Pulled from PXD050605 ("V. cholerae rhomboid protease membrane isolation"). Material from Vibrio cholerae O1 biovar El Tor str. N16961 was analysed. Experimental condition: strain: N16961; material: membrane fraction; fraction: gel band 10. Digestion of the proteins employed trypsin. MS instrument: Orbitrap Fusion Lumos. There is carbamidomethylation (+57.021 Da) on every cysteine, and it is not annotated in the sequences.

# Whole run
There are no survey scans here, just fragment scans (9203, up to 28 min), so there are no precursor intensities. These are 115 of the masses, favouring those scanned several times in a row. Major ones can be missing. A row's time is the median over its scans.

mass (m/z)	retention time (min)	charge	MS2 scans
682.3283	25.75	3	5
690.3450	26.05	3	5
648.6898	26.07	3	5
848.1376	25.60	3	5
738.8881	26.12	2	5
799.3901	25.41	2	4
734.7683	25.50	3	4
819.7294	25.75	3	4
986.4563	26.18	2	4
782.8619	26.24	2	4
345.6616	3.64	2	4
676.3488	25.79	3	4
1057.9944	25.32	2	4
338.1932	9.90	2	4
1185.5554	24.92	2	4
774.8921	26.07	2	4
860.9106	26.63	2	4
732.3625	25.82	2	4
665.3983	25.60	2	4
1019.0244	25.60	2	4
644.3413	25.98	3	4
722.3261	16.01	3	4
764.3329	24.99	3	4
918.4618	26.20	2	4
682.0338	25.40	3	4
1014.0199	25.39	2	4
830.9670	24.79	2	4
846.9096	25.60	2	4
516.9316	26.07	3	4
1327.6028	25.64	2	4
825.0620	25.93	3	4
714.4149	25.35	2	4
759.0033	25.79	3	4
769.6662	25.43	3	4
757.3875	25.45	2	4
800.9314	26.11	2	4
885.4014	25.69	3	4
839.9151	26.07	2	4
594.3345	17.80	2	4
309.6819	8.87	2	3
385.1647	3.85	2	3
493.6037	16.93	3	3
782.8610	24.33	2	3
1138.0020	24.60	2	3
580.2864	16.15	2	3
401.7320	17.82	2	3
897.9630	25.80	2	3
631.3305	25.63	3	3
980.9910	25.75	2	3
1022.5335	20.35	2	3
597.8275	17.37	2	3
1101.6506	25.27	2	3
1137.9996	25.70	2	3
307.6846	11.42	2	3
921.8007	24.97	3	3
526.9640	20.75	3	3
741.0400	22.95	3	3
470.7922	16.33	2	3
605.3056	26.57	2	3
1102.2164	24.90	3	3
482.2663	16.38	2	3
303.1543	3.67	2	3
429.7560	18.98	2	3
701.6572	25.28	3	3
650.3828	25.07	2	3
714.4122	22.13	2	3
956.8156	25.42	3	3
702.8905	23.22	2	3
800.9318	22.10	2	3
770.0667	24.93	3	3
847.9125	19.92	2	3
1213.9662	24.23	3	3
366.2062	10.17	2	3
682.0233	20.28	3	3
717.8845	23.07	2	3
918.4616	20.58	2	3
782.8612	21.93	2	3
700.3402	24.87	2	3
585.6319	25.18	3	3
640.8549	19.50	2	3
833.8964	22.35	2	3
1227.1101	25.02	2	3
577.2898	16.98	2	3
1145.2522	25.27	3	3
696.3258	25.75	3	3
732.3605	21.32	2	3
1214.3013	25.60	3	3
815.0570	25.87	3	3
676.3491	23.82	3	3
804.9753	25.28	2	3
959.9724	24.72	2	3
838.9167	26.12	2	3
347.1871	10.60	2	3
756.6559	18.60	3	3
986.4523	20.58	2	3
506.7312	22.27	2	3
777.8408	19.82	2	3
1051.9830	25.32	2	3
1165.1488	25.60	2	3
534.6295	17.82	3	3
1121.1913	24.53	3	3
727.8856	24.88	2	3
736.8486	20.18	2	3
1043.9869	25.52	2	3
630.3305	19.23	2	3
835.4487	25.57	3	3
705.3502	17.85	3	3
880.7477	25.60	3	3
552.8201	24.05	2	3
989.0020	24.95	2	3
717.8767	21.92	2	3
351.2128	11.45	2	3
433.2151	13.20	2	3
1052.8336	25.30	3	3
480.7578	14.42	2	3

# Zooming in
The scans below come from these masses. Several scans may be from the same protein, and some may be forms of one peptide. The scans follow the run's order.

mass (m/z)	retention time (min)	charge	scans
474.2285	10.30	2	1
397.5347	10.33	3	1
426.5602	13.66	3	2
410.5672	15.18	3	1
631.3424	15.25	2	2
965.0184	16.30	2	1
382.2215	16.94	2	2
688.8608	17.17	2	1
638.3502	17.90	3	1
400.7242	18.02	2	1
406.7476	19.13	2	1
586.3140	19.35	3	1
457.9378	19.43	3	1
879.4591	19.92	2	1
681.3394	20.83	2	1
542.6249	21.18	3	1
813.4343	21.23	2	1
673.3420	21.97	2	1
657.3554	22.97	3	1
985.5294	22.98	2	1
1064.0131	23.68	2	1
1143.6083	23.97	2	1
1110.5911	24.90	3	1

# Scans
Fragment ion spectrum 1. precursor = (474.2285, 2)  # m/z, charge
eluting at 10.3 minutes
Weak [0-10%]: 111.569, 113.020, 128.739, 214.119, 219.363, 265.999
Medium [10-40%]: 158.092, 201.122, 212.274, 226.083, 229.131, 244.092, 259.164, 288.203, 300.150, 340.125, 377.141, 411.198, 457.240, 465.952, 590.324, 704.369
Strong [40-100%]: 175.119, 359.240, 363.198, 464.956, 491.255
Match: ENNVQSTR
Conf.: 99%
Source protein: Inner membrane protein (VC_0153, Q9KVJ1)
Explained peaks:
m/z 158.092: y1-17
m/z 175.119: y1
m/z 214.119: int(NV)
m/z 226.083: b2-18
m/z 244.092: b2
m/z 340.125: b3-18
m/z 363.198: y3
m/z 491.255: y4
m/z 590.324: y5
m/z 704.369: y6

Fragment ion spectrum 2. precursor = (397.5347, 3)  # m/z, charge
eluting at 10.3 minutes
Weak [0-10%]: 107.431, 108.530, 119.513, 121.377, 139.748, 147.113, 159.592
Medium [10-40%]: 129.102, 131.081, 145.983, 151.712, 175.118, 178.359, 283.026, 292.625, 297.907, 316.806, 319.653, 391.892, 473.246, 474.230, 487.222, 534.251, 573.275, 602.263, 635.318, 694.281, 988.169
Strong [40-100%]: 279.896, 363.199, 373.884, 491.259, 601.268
Against scan 1, the neutral mass is about 243.14 Da heavier. The peaks in common include that scan's y1, y3 and y4. Moved by the same mass: scan 1's b2 to 487.222 (b4 here).
Match: SRENNVQSTR
Conf.: 99%
Source protein: Inner membrane protein (VC_0153, Q9KVJ1)
Explained peaks:
m/z 175.118: y1
m/z 292.625: b5-17^2+
m/z 363.199: y3
m/z 473.246: y4-18
m/z 474.230: y8^2+
m/z 487.222: b4
m/z 491.259: y4
m/z 573.275: a5
m/z 601.268: b5

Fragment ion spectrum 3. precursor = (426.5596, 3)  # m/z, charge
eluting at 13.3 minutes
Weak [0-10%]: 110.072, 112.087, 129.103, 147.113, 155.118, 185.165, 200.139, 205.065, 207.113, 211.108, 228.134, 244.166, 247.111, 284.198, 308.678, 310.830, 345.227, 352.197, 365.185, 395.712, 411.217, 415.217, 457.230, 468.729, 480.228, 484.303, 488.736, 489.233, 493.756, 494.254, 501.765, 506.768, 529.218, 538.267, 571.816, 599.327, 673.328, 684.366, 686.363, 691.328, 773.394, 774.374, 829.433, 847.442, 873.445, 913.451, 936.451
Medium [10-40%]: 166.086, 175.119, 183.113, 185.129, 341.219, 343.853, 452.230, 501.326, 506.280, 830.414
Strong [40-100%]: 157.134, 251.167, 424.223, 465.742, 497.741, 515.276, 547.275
Match: AIVM[Oxidation]GSSDGLRR
Conf.: 99%
Source protein: ATP synthase subunit beta (atpD, Q9KNH5)
Explained peaks:
m/z 112.087: imm(R-17)
m/z 157.134: a2
m/z 175.119: y1
m/z 185.129: b2
m/z 205.065: int(M[Oxidation]G)
m/z 247.111: int(VM[Oxidation])
m/z 251.167: y4^2+
m/z 284.198: b3
m/z 308.678: y5^2+
m/z 352.197: y6^2+
m/z 365.185: y10^3+
m/z 395.712: y7^2+
m/z 415.217: y8-18^2+
m/z 424.223: y8^2+
m/z 465.742: y9-64^2+
m/z 484.303: y4-17
m/z 488.736: y9-18^2+
m/z 489.233: y9-17^2+
m/z 497.741: y9^2+
m/z 501.326: y4
m/z 515.276: y10-64^2+
m/z 538.267: y10-18^2+
m/z 547.275: y10^2+
m/z 599.327: y5-17
m/z 686.363: y6-17
m/z 773.394: y7-17
m/z 829.433: y8-18
m/z 830.414: y8-17
m/z 847.442: y8

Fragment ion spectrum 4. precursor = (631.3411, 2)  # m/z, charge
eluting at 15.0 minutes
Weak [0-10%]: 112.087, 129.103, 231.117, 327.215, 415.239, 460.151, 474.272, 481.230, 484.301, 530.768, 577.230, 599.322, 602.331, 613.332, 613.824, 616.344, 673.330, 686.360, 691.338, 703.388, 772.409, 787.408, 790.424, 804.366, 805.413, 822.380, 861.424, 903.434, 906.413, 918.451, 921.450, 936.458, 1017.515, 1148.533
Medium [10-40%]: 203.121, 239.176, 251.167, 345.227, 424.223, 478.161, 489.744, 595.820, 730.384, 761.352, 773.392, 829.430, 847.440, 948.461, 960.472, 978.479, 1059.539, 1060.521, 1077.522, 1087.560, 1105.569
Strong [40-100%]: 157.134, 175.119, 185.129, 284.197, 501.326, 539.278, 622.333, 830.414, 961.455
Against scan 3, this peptide measures about 15.99 Da lighter. Shared peaks include that scan's b2, b3, y1, y4, y8 and y8^2+. Moved by the same mass, divided by the ion's charge: scan 3's y9^2+ to 489.744, y10^2+ to 539.278.
Match: AIVMGSSDGLRR
Conf.: 90%
Source protein: ATP synthase subunit beta (atpD, Q9KNH5)
Explained peaks:
m/z 112.087: imm(R-17)
m/z 157.134: a2
m/z 175.119: y1
m/z 185.129: b2
m/z 203.121: int(VM-28)
m/z 231.117: int(VM)
m/z 284.197: b3
m/z 327.215: int(GLR)
m/z 415.239: b4
m/z 424.223: y8^2+
m/z 481.230: y9-17^2+
m/z 484.301: y4-17
m/z 489.744: y9^2+
m/z 501.326: y4
m/z 530.768: y10-17^2+
m/z 539.278: y10^2+
m/z 595.820: y11^2+
m/z 599.322: y5-17
m/z 622.333: precursor-18^2+
m/z 686.360: y6-17
m/z 703.388: y6
m/z 761.352: b8
m/z 772.409: y7-18
m/z 773.392: y7-17
m/z 790.424: y7
m/z 829.430: y8-18
m/z 830.414: y8-17
m/z 847.440: y8
m/z 960.472: y9-18
m/z 961.455: y9-17
m/z 978.479: y9
m/z 1059.539: y10-18
m/z 1060.521: y10-17
m/z 1087.560: b11

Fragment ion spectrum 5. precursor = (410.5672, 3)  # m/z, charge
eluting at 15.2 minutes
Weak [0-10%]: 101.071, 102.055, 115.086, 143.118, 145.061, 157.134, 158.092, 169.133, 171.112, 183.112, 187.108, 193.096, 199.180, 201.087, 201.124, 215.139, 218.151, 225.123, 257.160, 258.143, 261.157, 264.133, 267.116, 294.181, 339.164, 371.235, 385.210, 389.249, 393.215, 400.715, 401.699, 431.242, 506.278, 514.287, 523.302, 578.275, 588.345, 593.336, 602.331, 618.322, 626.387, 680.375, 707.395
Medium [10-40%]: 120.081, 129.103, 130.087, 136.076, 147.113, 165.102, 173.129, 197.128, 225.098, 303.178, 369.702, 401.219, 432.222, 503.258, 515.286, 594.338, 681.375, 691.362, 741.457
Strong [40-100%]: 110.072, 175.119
Match: TVGSGSPLKIDR
Conf.: 90%
Source protein: Amino acid ABC transporter, periplasmic amino acid-binding protein (VC_1362, Q9KS97)
Explained peaks:
m/z 158.092: y1-17
m/z 173.129: a2
m/z 175.119: y1
m/z 183.112: b2-18
m/z 201.124: b2
m/z 257.160: y4-18^2+
m/z 258.143: b3
m/z 371.235: y6^2+
m/z 506.278: y10-18^2+
m/z 515.286: y10^2+
m/z 626.387: y5-18
m/z 741.457: y6

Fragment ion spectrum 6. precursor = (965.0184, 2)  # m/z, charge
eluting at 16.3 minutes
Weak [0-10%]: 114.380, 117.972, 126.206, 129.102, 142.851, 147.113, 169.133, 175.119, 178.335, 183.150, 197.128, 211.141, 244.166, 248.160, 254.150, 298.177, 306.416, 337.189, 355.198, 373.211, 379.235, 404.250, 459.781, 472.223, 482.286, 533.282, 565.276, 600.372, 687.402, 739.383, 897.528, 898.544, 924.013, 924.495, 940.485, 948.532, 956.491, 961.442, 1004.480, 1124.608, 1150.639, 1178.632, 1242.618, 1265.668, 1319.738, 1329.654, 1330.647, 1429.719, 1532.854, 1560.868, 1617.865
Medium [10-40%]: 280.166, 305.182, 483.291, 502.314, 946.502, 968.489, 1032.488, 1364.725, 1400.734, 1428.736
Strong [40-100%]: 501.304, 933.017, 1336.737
Match: RGM[Oxidation]TVQNTGAPISVPVGTK
Conf.: 90%
Close rivals: RGMTVQNTGSPISVPVGTK 5%
Source protein: ATP synthase subunit beta (atpD, Q9KNH5)
Explained peaks (first sequence):
m/z 129.102: y1-18
m/z 147.113: y1
m/z 169.133: int(VP-28)
m/z 197.128: int(VP)
m/z 248.160: y2
m/z 254.150: int(PVG)
m/z 280.166: int(PIS-18)
m/z 298.177: int(PIS)
m/z 305.182: y3
m/z 355.198: int(PVGT)
m/z 404.250: y4
m/z 472.223: b9-18^2+
m/z 483.291: y5-18
m/z 501.304: y5
m/z 565.276: b11^2+
m/z 600.372: y6
m/z 687.402: y7
m/z 739.383: b7-64
m/z 897.528: y9
m/z 933.017: precursor-64^2+
m/z 956.491: precursor-17^2+
m/z 961.442: b9
m/z 968.489: b10-64
m/z 1032.488: b10
m/z 1178.632: b12-64
m/z 1242.618: b12
m/z 1329.654: b13
m/z 1330.647: b13 isotope
m/z 1364.725: b14-64
m/z 1400.734: a14
m/z 1428.736: b14
m/z 1617.865: b17-64

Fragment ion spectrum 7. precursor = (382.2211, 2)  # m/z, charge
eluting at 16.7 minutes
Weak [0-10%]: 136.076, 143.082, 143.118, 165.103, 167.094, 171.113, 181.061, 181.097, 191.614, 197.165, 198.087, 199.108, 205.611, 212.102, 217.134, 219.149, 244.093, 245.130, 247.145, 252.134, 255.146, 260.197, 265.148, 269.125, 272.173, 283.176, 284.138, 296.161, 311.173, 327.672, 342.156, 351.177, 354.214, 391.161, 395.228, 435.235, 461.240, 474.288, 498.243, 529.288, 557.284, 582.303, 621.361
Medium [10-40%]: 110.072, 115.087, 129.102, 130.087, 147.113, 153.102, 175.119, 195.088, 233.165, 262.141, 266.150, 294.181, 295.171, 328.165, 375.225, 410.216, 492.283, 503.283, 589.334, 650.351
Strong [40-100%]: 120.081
Match: AAFVLDK
Conf.: 98%
Source protein: Ferrous iron transport protein B (VC_2077, Q9KQC3)
Explained peaks:
m/z 115.087: a2
m/z 120.081: imm(F)
m/z 129.102: y1-18
m/z 130.087: y1-17
m/z 143.082: b2
m/z 147.113: y1
m/z 262.141: y2
m/z 375.225: y3
m/z 474.288: y4
m/z 621.361: y5
Likely interfering peptide: SKGHFPPTFK (3+), giving y2 294.181, y3 395.228, b4 410.216, y4 492.283, b5 557.284, y5 589.334

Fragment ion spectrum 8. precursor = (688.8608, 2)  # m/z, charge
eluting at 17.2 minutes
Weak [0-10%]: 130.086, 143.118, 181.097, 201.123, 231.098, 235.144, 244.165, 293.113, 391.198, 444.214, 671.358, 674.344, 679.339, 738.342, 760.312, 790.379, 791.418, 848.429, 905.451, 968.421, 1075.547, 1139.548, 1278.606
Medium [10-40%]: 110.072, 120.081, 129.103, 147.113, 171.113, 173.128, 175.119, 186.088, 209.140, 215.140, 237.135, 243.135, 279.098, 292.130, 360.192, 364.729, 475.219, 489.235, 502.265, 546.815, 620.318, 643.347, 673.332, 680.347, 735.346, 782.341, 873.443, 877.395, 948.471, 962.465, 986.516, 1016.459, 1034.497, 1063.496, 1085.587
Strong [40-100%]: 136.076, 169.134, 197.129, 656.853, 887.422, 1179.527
Match: YQVLTVGNPNSGK
Conf.: 99%
Source protein: Ferrous iron transport protein B (VC_2077, Q9KQC3)
Explained peaks:
m/z 129.103: y1-18
m/z 130.086: y1-17
m/z 136.076: imm(Y)
m/z 147.113: y1
m/z 292.130: b2
m/z 391.198: b3
m/z 502.265: y5
m/z 673.332: y7
m/z 680.347: precursor-17^2+
m/z 873.443: y9
m/z 986.516: y10
m/z 1085.587: y11

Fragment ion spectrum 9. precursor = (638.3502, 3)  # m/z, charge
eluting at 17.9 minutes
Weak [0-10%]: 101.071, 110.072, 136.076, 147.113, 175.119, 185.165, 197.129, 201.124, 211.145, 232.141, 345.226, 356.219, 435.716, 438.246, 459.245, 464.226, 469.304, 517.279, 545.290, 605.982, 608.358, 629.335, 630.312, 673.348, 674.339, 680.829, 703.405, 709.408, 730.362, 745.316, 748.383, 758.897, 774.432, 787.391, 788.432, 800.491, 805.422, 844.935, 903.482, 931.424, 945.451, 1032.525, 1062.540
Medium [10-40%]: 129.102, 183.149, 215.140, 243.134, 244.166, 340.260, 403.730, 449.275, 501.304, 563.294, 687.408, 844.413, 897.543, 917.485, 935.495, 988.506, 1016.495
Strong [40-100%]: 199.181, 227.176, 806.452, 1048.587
Compared with scan 6, the neutral mass is about 15.99 Da lighter. Shared peaks include scan 6's y1, y5, y7 and y9. Shifted by that mass: that scan's b9 to 945.451, b10 to 1016.495.
Match: RGMTVQNTGAPISVPVGTK
Conf.: 98%
Source protein: ATP synthase subunit beta (atpD, Q9KNH5)
Explained peaks:
m/z 101.071: imm(Q)
m/z 129.102: y1-18
m/z 147.113: y1
m/z 435.716: b8-18^2+
m/z 449.275: y9^2+
m/z 464.226: b9-18^2+
m/z 501.304: y5
m/z 545.290: b5
m/z 673.348: b6
m/z 687.408: y7
m/z 787.391: b7
m/z 800.491: y8
m/z 897.543: y9
m/z 945.451: b9
m/z 988.506: a10
m/z 1016.495: b10
Likely interfering peptide: LIIEPTGLGHPK (2+), giving b2 227.176, y2 244.166, b3 340.260, y4 438.246, b4 469.304, y8 806.452, y9 935.495, y10 1048.587

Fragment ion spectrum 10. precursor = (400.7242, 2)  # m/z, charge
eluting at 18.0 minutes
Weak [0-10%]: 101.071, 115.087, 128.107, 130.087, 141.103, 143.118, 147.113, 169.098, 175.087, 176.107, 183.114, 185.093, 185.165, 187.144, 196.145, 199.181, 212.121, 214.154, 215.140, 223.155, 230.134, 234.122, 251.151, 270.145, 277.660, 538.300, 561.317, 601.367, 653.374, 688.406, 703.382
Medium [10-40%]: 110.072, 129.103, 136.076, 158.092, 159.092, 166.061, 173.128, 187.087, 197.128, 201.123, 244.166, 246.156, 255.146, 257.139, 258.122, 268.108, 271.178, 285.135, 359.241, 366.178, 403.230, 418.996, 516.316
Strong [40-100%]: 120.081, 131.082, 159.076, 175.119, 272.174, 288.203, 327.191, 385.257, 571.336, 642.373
Match: SAAWLPR
Conf.: 99%
Source protein: Aldehyde dehydrogenase (VC_A1067, Q9KKN5)
Explained peaks:
m/z 131.082: a2
m/z 158.092: y1-17
m/z 159.076: b2
m/z 159.092: imm(W)
m/z 175.119: y1
m/z 255.146: y2-17
m/z 258.122: int(AW)
m/z 272.174: y2
m/z 277.660: y4-17^2+
m/z 385.257: y3
m/z 571.336: y4
m/z 642.373: y5

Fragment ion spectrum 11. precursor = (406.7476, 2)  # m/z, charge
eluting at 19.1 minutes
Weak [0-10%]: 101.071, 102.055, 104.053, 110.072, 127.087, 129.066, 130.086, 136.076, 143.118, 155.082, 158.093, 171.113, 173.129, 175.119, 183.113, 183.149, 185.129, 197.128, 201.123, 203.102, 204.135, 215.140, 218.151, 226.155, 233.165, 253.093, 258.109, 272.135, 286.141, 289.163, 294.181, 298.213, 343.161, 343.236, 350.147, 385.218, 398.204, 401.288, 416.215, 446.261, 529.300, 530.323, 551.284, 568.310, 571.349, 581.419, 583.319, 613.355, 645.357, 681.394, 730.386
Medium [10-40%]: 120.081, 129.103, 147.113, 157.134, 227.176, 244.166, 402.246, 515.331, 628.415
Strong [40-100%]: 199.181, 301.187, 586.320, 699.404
Match: ILGLDGPK
Conf.: 99%
Source protein: Amino acid ABC transporter, periplasmic amino acid-binding protein (VC_1362, Q9KS97)
Explained peaks:
m/z 127.087: int(GP-28)
m/z 129.103: y1-18
m/z 130.086: y1-17
m/z 143.118: int(LG-28)
m/z 147.113: y1
m/z 155.082: int(GP)
m/z 171.113: int(LG)
m/z 199.181: a2
m/z 226.155: y2-18
m/z 227.176: b2
m/z 244.166: y2
m/z 286.141: int(GLD)
m/z 301.187: y3
m/z 343.161: int(GLDG)
m/z 398.204: y4-18
m/z 416.215: y4
m/z 529.300: y5
m/z 568.310: y6-18
m/z 586.320: y6
m/z 681.394: y7-18
m/z 699.404: y7

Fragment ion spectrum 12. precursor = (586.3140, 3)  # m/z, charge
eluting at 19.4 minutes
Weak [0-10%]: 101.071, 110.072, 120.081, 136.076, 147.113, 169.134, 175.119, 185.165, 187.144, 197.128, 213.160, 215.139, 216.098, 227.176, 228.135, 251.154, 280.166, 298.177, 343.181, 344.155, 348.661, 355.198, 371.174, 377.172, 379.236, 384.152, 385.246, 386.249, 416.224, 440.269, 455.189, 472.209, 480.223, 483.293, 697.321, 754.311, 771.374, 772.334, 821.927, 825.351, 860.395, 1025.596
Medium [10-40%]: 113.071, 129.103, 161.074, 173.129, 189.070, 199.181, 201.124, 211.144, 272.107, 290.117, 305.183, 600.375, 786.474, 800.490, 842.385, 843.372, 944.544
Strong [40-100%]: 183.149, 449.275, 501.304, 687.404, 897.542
Relative to scan 9, this peptide measures about 156.11 Da lighter. Recurring here: that scan's y1, y5, y7, y8, y9 and y9^2+. Shifted by that mass: scan 9's b10 to 860.395 (b9 here).
Match: GMTVQNTGAPISVPVGTK
Conf.: 99%
Source protein: ATP synthase subunit beta (atpD, Q9KNH5)
Explained peaks:
m/z 101.071: imm(Q)
m/z 129.103: y1-18
m/z 147.113: y1
m/z 161.074: a2
m/z 169.134: int(VP-28)
m/z 173.129: int(TV-28)
m/z 183.149: int(PI-28)
m/z 189.070: b2
m/z 197.128: int(VP)
m/z 201.124: int(TV)
m/z 211.144: int(PI)
m/z 216.098: int(NT)
m/z 228.135: int(VQ)
m/z 251.154: y5^2+
m/z 272.107: b3-18
m/z 280.166: int(PIS-18)
m/z 290.117: b3
m/z 298.177: int(PIS)
m/z 305.183: y3
m/z 344.155: int(QNT)
m/z 355.198: int(PVGT)
m/z 371.174: b4-18
m/z 440.269: y9-18^2+
m/z 449.275: y9^2+
m/z 483.293: y5-18
m/z 501.304: y5
m/z 600.375: y6
m/z 687.404: y7
m/z 772.334: b8-17
m/z 800.490: y8
m/z 842.385: b9-18
m/z 843.372: b9-17
m/z 860.395: b9
m/z 897.542: y9
m/z 1025.596: y11

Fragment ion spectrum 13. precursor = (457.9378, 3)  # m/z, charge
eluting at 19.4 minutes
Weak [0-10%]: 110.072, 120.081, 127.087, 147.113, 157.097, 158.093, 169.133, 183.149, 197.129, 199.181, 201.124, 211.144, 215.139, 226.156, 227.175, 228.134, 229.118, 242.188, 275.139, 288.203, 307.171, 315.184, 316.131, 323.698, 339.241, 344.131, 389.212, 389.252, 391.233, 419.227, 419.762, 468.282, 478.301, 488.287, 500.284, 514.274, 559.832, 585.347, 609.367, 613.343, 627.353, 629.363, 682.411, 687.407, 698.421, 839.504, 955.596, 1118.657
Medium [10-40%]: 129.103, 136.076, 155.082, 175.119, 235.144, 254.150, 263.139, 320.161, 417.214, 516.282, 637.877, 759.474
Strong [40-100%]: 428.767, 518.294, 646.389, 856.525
Match: PGVYVPLKETLR
Conf.: 99%
Source protein: ATP synthase subunit beta (atpD, Q9KNH5)
Explained peaks:
m/z 127.087: a2
m/z 129.103: int(GV-28)
m/z 136.076: imm(Y)
m/z 155.082: b2
m/z 157.097: int(GV)
m/z 158.093: y1-17
m/z 169.133: int(VP-28)
m/z 175.119: y1
m/z 183.149: int(PL-28)
m/z 197.129: int(VP)
m/z 211.144: int(PL)
m/z 215.139: int(TL)
m/z 226.156: a3
m/z 235.144: int(VY-28)
m/z 242.188: int(LK)
m/z 254.150: b3
m/z 263.139: int(VY)
m/z 288.203: y2
m/z 315.184: y5-17^2+
m/z 320.161: int(GVY)
m/z 323.698: y5^2+
m/z 339.241: int(PLK)
m/z 389.252: y3
m/z 417.214: b4
m/z 419.227: int(GVYV)
m/z 419.762: y7-18^2+
m/z 428.767: y7^2+
m/z 468.282: int(PLKE)
m/z 478.301: y8^2+
m/z 488.287: a5
m/z 500.284: y4-18
m/z 516.282: b5
m/z 518.294: y4
m/z 559.832: y9^2+
m/z 609.367: y10^2+
m/z 629.363: y5-17
m/z 637.877: y11^2+
m/z 646.389: y5
m/z 682.411: int(PLKETL)
m/z 759.474: y6
m/z 839.504: y7-17
m/z 856.525: y7
m/z 955.596: y8
m/z 1118.657: y9

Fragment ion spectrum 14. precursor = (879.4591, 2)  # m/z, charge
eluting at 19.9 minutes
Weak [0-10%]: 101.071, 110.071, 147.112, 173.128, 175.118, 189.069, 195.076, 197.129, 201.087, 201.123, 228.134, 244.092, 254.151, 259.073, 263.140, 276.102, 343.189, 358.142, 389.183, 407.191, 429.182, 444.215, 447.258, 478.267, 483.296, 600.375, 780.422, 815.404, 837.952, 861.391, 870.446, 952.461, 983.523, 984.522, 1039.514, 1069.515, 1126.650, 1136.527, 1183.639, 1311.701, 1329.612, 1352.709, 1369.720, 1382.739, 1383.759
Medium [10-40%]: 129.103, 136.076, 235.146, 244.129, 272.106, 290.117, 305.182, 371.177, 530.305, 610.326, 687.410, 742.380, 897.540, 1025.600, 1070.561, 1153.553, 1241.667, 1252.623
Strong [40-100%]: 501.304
Compared with scan 12, this peptide measures about 0.98 Da heavier. Recurring here: that scan's b3, y1, y3, y5, y6, y7, y9 and y11. Shifted by that mass: that scan's b9 to 861.391.
Match: GMTVQN[Deamidated]TGAPISVPVGTK
Conf.: 99%
Source protein: ATP synthase subunit beta (atpD, Q9KNH5)
Explained peaks:
m/z 101.071: imm(Q)
m/z 129.103: y1-18
m/z 147.112: y1
m/z 173.128: int(TV-28)
m/z 189.069: b2
m/z 197.129: int(VP)
m/z 201.123: int(TV)
m/z 228.134: int(VQ)
m/z 244.092: int(QN[Deamidated])
m/z 254.151: int(PVG)
m/z 272.106: b3-18
m/z 290.117: b3
m/z 305.182: y3
m/z 371.177: b4-18
m/z 389.183: b4
m/z 483.296: y5-18
m/z 501.304: y5
m/z 600.375: y6
m/z 687.410: y7
m/z 861.391: b9
m/z 870.446: precursor-18^2+
m/z 897.540: y9
m/z 1025.600: y11
m/z 1126.650: y12
m/z 1241.667: y13
m/z 1352.709: y14-17
m/z 1369.720: y14

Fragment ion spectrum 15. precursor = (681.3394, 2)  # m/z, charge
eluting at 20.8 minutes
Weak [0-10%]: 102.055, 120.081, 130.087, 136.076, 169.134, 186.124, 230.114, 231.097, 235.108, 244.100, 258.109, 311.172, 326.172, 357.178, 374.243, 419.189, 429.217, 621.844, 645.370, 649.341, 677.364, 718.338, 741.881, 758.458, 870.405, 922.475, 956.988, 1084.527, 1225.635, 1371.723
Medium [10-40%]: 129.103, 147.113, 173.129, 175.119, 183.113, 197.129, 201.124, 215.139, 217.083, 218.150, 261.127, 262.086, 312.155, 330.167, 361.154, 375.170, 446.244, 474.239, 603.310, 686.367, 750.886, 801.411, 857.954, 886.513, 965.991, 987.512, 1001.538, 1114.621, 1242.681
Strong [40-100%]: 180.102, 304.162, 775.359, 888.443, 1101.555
Match: IM[Oxidation]NVLGDAIDER
Conf.: 99%
Source protein: ATP synthase subunit beta (atpD, Q9KNH5)
Explained peaks:
m/z 102.055: imm(E)
m/z 175.119: y1
m/z 197.129: b2-64
m/z 261.127: b2
m/z 262.086: int(M[Oxidation]N)
m/z 304.162: y2
m/z 311.172: b3-64
m/z 357.178: int(LGDA)
m/z 361.154: int(M[Oxidation]NV)
m/z 375.170: b3
m/z 419.189: y3
m/z 446.244: a4
m/z 474.239: b4
m/z 603.310: y5
m/z 649.341: precursor-64^2+
m/z 718.338: y6
m/z 775.359: y7
m/z 888.443: y8
m/z 987.512: y9
m/z 1084.527: y10-17
m/z 1101.555: y10
Likely interfering peptide: ISELTEEQIDQLRDGVAK (3+), giving y1 147.113, b2 201.124, y2 218.150, b3 330.167, y4 374.243, y6 645.370, y7 758.458, y8 886.513, y9 1001.538, y10 1114.621, y11 1242.681, y12 1371.723

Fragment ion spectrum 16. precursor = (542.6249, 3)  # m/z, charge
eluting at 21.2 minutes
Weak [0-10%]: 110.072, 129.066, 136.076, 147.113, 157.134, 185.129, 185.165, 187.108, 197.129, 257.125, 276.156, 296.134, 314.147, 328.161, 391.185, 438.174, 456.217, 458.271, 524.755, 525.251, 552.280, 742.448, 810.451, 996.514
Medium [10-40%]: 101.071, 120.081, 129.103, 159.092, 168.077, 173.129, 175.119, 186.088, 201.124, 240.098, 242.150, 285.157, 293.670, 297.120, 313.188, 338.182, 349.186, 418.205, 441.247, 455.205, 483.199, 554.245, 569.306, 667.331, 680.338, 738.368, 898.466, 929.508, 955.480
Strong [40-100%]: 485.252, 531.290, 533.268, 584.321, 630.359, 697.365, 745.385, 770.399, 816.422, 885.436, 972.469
Match: LQAQQQLADVINER
Conf.: 99%
Source protein: Uroporphyrin-III C-methyltransferase, putative (VC_0118, Q9KVM3)
Explained peaks:
m/z 101.071: imm(Q)
m/z 157.134: int(LA-28)
m/z 175.119: y1
m/z 185.129: int(LA)
m/z 242.150: b2
m/z 257.125: int(QQ)
m/z 313.188: b3
m/z 328.161: int(QAQ)
m/z 418.205: y3
m/z 441.247: b4
m/z 531.290: y4
m/z 552.280: b5-17
m/z 569.306: b5
m/z 630.359: y5
m/z 680.338: b6-17
m/z 697.365: b6
m/z 745.385: y6
m/z 810.451: b7
m/z 816.422: y7
m/z 929.508: y8
m/z 996.514: b9

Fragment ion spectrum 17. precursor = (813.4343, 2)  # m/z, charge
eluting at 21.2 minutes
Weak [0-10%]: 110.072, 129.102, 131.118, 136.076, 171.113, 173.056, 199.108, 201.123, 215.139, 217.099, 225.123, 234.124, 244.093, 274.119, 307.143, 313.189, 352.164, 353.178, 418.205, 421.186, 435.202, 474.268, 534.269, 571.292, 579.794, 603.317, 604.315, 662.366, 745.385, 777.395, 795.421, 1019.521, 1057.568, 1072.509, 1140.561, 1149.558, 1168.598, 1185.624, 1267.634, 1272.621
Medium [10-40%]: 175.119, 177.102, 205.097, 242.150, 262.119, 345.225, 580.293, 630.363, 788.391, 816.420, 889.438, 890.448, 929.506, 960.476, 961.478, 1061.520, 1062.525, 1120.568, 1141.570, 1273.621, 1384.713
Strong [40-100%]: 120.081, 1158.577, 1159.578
The same neutral mass as scan 16, in a different charge state and at about the same time. Recurring here: that scan's b2, b3, y1, y3, y5, y6, y7 and y8.
Match: LQAQQQLADVINER
Conf.: 99%
Source protein: Uroporphyrin-III C-methyltransferase, putative (VC_0118, Q9KVM3)
Explained peaks:
m/z 175.119: y1
m/z 225.123: b2-17
m/z 242.150: b2
m/z 313.189: b3
m/z 418.205: y3
m/z 630.363: y5
m/z 745.385: y6
m/z 816.420: y7
m/z 929.506: y8
m/z 1057.568: y9
m/z 1168.598: y10-17
m/z 1185.624: y10
m/z 1384.713: y12

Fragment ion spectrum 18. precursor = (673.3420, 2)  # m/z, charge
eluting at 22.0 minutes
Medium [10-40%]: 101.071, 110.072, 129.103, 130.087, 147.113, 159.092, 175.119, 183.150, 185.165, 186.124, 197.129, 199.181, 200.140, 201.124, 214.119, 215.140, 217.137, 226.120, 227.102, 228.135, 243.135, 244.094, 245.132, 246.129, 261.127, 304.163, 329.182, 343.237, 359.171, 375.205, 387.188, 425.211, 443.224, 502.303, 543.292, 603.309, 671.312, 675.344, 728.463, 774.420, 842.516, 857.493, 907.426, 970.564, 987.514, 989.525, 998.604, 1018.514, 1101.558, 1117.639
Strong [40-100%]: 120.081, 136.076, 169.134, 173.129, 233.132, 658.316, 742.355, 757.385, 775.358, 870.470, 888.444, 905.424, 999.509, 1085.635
Compared with scan 15, this peptide measures about 15.99 Da lighter. Recurring here: that scan's y1, y2, y5, y7, y8, y9 and y10. Moved by the same mass: that scan's b2 to 245.132, b3 to 359.171.
Match: IMNVLGDAIDER
Conf.: 90%
Source protein: ATP synthase subunit beta (atpD, Q9KNH5)
Explained peaks:
m/z 175.119: y1
m/z 217.137: a2
m/z 245.132: b2
m/z 304.163: y2
m/z 359.171: b3
m/z 603.309: y5
m/z 775.358: y7
m/z 888.444: y8
m/z 987.514: y9
m/z 1101.558: y10

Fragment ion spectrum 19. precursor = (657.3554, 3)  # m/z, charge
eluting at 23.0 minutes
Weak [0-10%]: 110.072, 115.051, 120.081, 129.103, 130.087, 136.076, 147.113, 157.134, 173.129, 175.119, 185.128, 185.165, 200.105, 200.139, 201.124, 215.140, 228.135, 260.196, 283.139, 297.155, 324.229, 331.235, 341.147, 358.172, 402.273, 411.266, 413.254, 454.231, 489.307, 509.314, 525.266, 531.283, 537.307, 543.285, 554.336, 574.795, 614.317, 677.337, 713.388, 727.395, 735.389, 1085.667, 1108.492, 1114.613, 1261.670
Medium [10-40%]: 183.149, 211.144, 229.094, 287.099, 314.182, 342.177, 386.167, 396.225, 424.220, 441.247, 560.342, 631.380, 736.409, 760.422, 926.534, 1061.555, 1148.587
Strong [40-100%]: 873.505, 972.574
Match: DGNVIPLLSPTQHFYLR
Conf.: 99%
Source protein: Uroporphyrin-III C-methyltransferase, putative (VC_0118, Q9KVM3)
Explained peaks:
m/z 110.072: imm(H)
m/z 120.081: imm(F)
m/z 136.076: imm(Y)
m/z 175.119: y1
m/z 287.099: b3
m/z 358.172: a4
m/z 386.167: b4
m/z 531.283: y8^2+
m/z 574.795: y9^2+
m/z 727.395: y12-18^2+
m/z 735.389: y5
m/z 736.409: y12^2+
m/z 1061.555: y8
m/z 1148.587: y9
m/z 1261.670: y10
Likely interfering peptide: GGNLVLEAASAALK (2+), giving b2 115.051, y1 147.113, b3 229.094, y2 260.196, y3 331.235, b4 342.177, y4 402.273, b5 441.247, y5 489.307, y6 560.342, y7 631.380, y8 760.422, y9 873.505, y10 972.574

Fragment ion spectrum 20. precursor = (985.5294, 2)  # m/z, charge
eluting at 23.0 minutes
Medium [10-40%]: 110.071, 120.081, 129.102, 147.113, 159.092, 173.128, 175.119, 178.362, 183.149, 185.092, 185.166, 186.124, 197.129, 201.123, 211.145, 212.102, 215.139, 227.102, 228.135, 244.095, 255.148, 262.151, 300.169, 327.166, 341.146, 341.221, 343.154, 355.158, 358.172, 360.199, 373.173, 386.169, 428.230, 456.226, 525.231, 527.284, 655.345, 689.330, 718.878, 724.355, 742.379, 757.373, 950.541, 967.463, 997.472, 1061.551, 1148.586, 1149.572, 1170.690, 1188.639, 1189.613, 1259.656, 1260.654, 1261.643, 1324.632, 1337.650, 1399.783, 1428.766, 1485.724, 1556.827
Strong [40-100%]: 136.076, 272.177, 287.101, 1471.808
The same neutral mass as scan 19, at another charge and at about the same time. Recurring here: that scan's b3, b4, y1, y8 and y9.
Match: DGNVIPLLSPTQHFYLR
Conf.: 90%
Source protein: Uroporphyrin-III C-methyltransferase, putative (VC_0118, Q9KVM3)
Explained peaks:
m/z 110.071: imm(H)
m/z 120.081: imm(F)
m/z 136.076: imm(Y)
m/z 175.119: y1
m/z 287.101: b3
m/z 327.166: int(PTQ)
m/z 358.172: a4
m/z 386.169: b4
m/z 1061.551: y8
m/z 1148.586: y9
m/z 1471.808: y12

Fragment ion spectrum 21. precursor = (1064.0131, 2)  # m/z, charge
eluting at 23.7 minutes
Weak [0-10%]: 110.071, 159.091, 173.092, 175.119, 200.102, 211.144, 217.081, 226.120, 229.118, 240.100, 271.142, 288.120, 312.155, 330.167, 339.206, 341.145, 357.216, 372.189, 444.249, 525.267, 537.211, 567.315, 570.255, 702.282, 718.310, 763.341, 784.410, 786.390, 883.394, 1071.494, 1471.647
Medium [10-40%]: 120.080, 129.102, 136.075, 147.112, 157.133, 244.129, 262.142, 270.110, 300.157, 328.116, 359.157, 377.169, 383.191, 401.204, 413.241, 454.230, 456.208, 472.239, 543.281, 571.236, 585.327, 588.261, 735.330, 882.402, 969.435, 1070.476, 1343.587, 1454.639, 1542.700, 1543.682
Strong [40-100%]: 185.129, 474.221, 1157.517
Match: IALDTAAQWSTSFFNPDDK
Conf.: 90%
Source protein: Uroporphyrin-III C-methyltransferase, putative (VC_0118, Q9KVM3)
Explained peaks:
m/z 120.080: imm(F)
m/z 129.102: y1-18
m/z 147.112: y1
m/z 157.133: a2
m/z 159.091: imm(W)
m/z 173.092: int(TA)
m/z 185.129: b2
m/z 200.102: int(AQ)
m/z 217.081: int(DT)
m/z 229.118: int(LD)
m/z 244.129: y2-18
m/z 262.142: y2
m/z 270.110: int(DTA-18)
m/z 271.142: int(AAQ)
m/z 288.120: int(DTA)
m/z 300.157: int(ALD)
m/z 312.155: int(LDT-18)
m/z 328.116: int(PDD)
m/z 330.167: int(LDT)
m/z 359.157: y3-18
m/z 372.189: int(TAAQ)
m/z 377.169: y3
m/z 401.204: int(ALDT)
m/z 413.241: b4
m/z 456.208: y4-18
m/z 474.221: y4
m/z 567.315: b6-18
m/z 570.255: y5-18
m/z 571.236: y5-17
m/z 585.327: b6
m/z 588.261: y5
m/z 718.310: y6-17
m/z 735.330: y6
m/z 763.341: y13-17^2+
m/z 784.410: b8
m/z 882.402: y7
m/z 969.435: y8
m/z 1070.476: y9
m/z 1157.517: y10
m/z 1343.587: y11
m/z 1454.639: y12-17
m/z 1471.647: y12
m/z 1542.700: y13

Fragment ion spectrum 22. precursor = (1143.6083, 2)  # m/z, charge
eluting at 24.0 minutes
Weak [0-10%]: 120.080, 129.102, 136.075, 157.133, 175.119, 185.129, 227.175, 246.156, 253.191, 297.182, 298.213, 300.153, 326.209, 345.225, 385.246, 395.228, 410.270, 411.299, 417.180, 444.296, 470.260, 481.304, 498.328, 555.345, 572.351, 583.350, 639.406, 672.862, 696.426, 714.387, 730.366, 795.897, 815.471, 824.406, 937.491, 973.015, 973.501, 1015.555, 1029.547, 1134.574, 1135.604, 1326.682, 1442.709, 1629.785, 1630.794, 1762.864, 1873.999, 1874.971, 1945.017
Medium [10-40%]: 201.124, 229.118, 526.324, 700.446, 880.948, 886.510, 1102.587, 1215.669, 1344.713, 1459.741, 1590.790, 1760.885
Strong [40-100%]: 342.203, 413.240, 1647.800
Match: DIIAILGMDELSEADKQVVAR
Conf.: 99%
Source protein: ATP synthase subunit beta (atpD, Q9KNH5)
Explained peaks:
m/z 157.133: int(IA-28)
m/z 175.119: y1
m/z 185.129: int(IA)
m/z 201.124: a2
m/z 227.175: int(II)
m/z 229.118: b2
m/z 246.156: y2
m/z 298.213: int(IIA)
m/z 342.203: b3
m/z 345.225: y3
m/z 385.246: a4
m/z 395.228: b4-18
m/z 411.299: int(IIAI)
m/z 413.240: b4
m/z 417.180: int(LGMD)
m/z 444.296: y4
m/z 498.328: a5
m/z 526.324: b5
m/z 572.351: y5
m/z 639.406: b6
m/z 672.862: y12^2+
m/z 696.426: b7
m/z 700.446: y6
m/z 730.366: y13^2+
m/z 795.897: y14^2+
m/z 815.471: y7
m/z 824.406: y15^2+
m/z 880.948: y16^2+
m/z 886.510: y8
m/z 937.491: y17^2+
m/z 973.015: y18^2+
m/z 1015.555: y9
m/z 1029.547: y19^2+
m/z 1102.587: y10
m/z 1215.669: y11
m/z 1344.713: y12
m/z 1442.709: y13-17
m/z 1459.741: y13
m/z 1590.790: y14
m/z 1629.785: y15-18
m/z 1630.794: y15-18 isotope
m/z 1647.800: y15
m/z 1760.885: y16
m/z 1945.017: y18

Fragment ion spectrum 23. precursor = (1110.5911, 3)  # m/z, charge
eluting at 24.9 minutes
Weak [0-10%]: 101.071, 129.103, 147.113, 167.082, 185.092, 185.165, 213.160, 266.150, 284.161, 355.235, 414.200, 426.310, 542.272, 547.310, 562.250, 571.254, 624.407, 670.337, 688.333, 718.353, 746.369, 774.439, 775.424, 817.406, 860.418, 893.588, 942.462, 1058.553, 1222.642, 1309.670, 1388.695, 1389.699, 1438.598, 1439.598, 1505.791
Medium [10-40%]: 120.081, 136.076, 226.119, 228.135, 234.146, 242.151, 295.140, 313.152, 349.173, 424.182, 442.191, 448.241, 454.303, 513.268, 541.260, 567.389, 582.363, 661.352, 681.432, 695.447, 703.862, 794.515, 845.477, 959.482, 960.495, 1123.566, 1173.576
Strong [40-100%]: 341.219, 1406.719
Match: IVQIIGAVVDVEFPQSEVPSVYDALNVVDSK
Conf.: 99%
Source protein: ATP synthase subunit beta (atpD, Q9KNH5)
Explained peaks:
m/z 101.071: imm(Q)
m/z 120.081: imm(F)
m/z 129.103: y1-18
m/z 136.076: imm(Y)
m/z 147.113: y1
m/z 167.082: int(PS-18)
m/z 185.092: int(PS)
m/z 185.165: a2
m/z 213.160: b2
m/z 226.119: int(PQ)
m/z 228.135: int(VQ)
m/z 234.146: y2
m/z 242.151: int(QI)
m/z 266.150: int(VPS-18)
m/z 284.161: int(VPS)
m/z 295.140: int(PQS-18)
m/z 313.152: int(PQS)
m/z 341.219: b3
m/z 349.173: y3
m/z 355.235: int(QII)
m/z 414.200: int(DALN)
m/z 426.310: a4
m/z 442.191: int(PQSE)
m/z 448.241: y4
m/z 454.303: b4
m/z 541.260: int(PQSEV)
m/z 547.310: y5
m/z 562.250: int(PSVYD)
m/z 567.389: b5
m/z 624.407: b6
m/z 661.352: y6
m/z 695.447: b7
m/z 703.862: y13^2+
m/z 774.439: y7
m/z 794.515: b8
m/z 845.477: y8
m/z 893.588: b9
m/z 960.495: y9
m/z 1123.566: y10
m/z 1222.642: y11
m/z 1309.670: y12
m/z 1389.699: y13-17
m/z 1406.719: y13
m/z 1505.791: y14

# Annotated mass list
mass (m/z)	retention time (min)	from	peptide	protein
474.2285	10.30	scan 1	ENNVQSTR	Inner membrane protein (Q9KVJ1)
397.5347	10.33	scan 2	SRENNVQSTR	Inner membrane protein (Q9KVJ1)
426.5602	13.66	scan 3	AIVM[Oxidation]GSSDGLRR	atpD
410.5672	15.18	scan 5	TVGSGSPLKIDR	Amino acid ABC transporter, periplasmic amino acid-binding protein (Q9KS97)
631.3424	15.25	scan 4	AIVMGSSDGLRR	atpD
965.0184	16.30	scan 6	RGM[Oxidation]TVQNTGAPISVPVGTK	atpD
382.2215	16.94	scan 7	AAFVLDK	Ferrous iron transport protein B (Q9KQC3)
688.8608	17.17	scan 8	YQVLTVGNPNSGK	Ferrous iron transport protein B (Q9KQC3)
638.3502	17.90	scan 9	RGMTVQNTGAPISVPVGTK	atpD
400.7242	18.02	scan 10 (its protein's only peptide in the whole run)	SAAWLPR	Aldehyde dehydrogenase (Q9KKN5) (rests on one peptide)
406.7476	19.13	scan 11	ILGLDGPK	Amino acid ABC transporter, periplasmic amino acid-binding protein (Q9KS97)
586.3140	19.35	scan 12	GMTVQNTGAPISVPVGTK	atpD
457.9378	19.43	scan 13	PGVYVPLKETLR	atpD
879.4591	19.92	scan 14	GMTVQN[Deamidated]TGAPISVPVGTK	atpD
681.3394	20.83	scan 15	IM[Oxidation]NVLGDAIDER	atpD
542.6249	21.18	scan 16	LQAQQQLADVINER	Uroporphyrin-III C-methyltransferase, putative (Q9KVM3)
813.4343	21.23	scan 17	LQAQQQLADVINER	Uroporphyrin-III C-methyltransferase, putative (Q9KVM3)
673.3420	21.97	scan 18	IMNVLGDAIDER	atpD
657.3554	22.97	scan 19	DGNVIPLLSPTQHFYLR	Uroporphyrin-III C-methyltransferase, putative (Q9KVM3)
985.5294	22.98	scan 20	DGNVIPLLSPTQHFYLR	Uroporphyrin-III C-methyltransferase, putative (Q9KVM3)
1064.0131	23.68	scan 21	IALDTAAQWSTSFFNPDDK	Uroporphyrin-III C-methyltransferase, putative (Q9KVM3)
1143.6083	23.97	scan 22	DIIAILGMDELSEADKQVVAR	atpD
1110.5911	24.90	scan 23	IVQIIGAVVDVEFPQSEVPSVYDALNVVDSK	atpD

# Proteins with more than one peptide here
- Scans 1 and 2: 2 peptides of Inner membrane protein (VC_0153, Q9KVJ1). These scans cover residues 2-11 of its 123 residues.
- Scans 3, 4, 6, 9, 12, 13, 14, 15, 18, 22 and 23: 7 peptides of ATP synthase subunit beta (atpD, Q9KNH5). These scans cover residues 6-36, 54-83, 88-99, 380-400 and 422-433 of its 467 residues.
- Scans 5 and 11: 2 peptides of Amino acid ABC transporter, periplasmic amino acid-binding protein (VC_1362, Q9KS97). These scans cover residues 278-285 and 313-324 of its 342 residues.
- Scans 7 and 8: 2 peptides of Ferrous iron transport protein B (VC_2077, Q9KQC3). These scans cover residues 3-15 and 373-379 of its 758 residues.
- Scans 16, 17, 19, 20 and 21: 3 peptides of Uroporphyrin-III C-methyltransferase, putative (VC_0118, Q9KVM3). These scans cover residues 289-305, 329-347 and 372-385 of its 399 residues.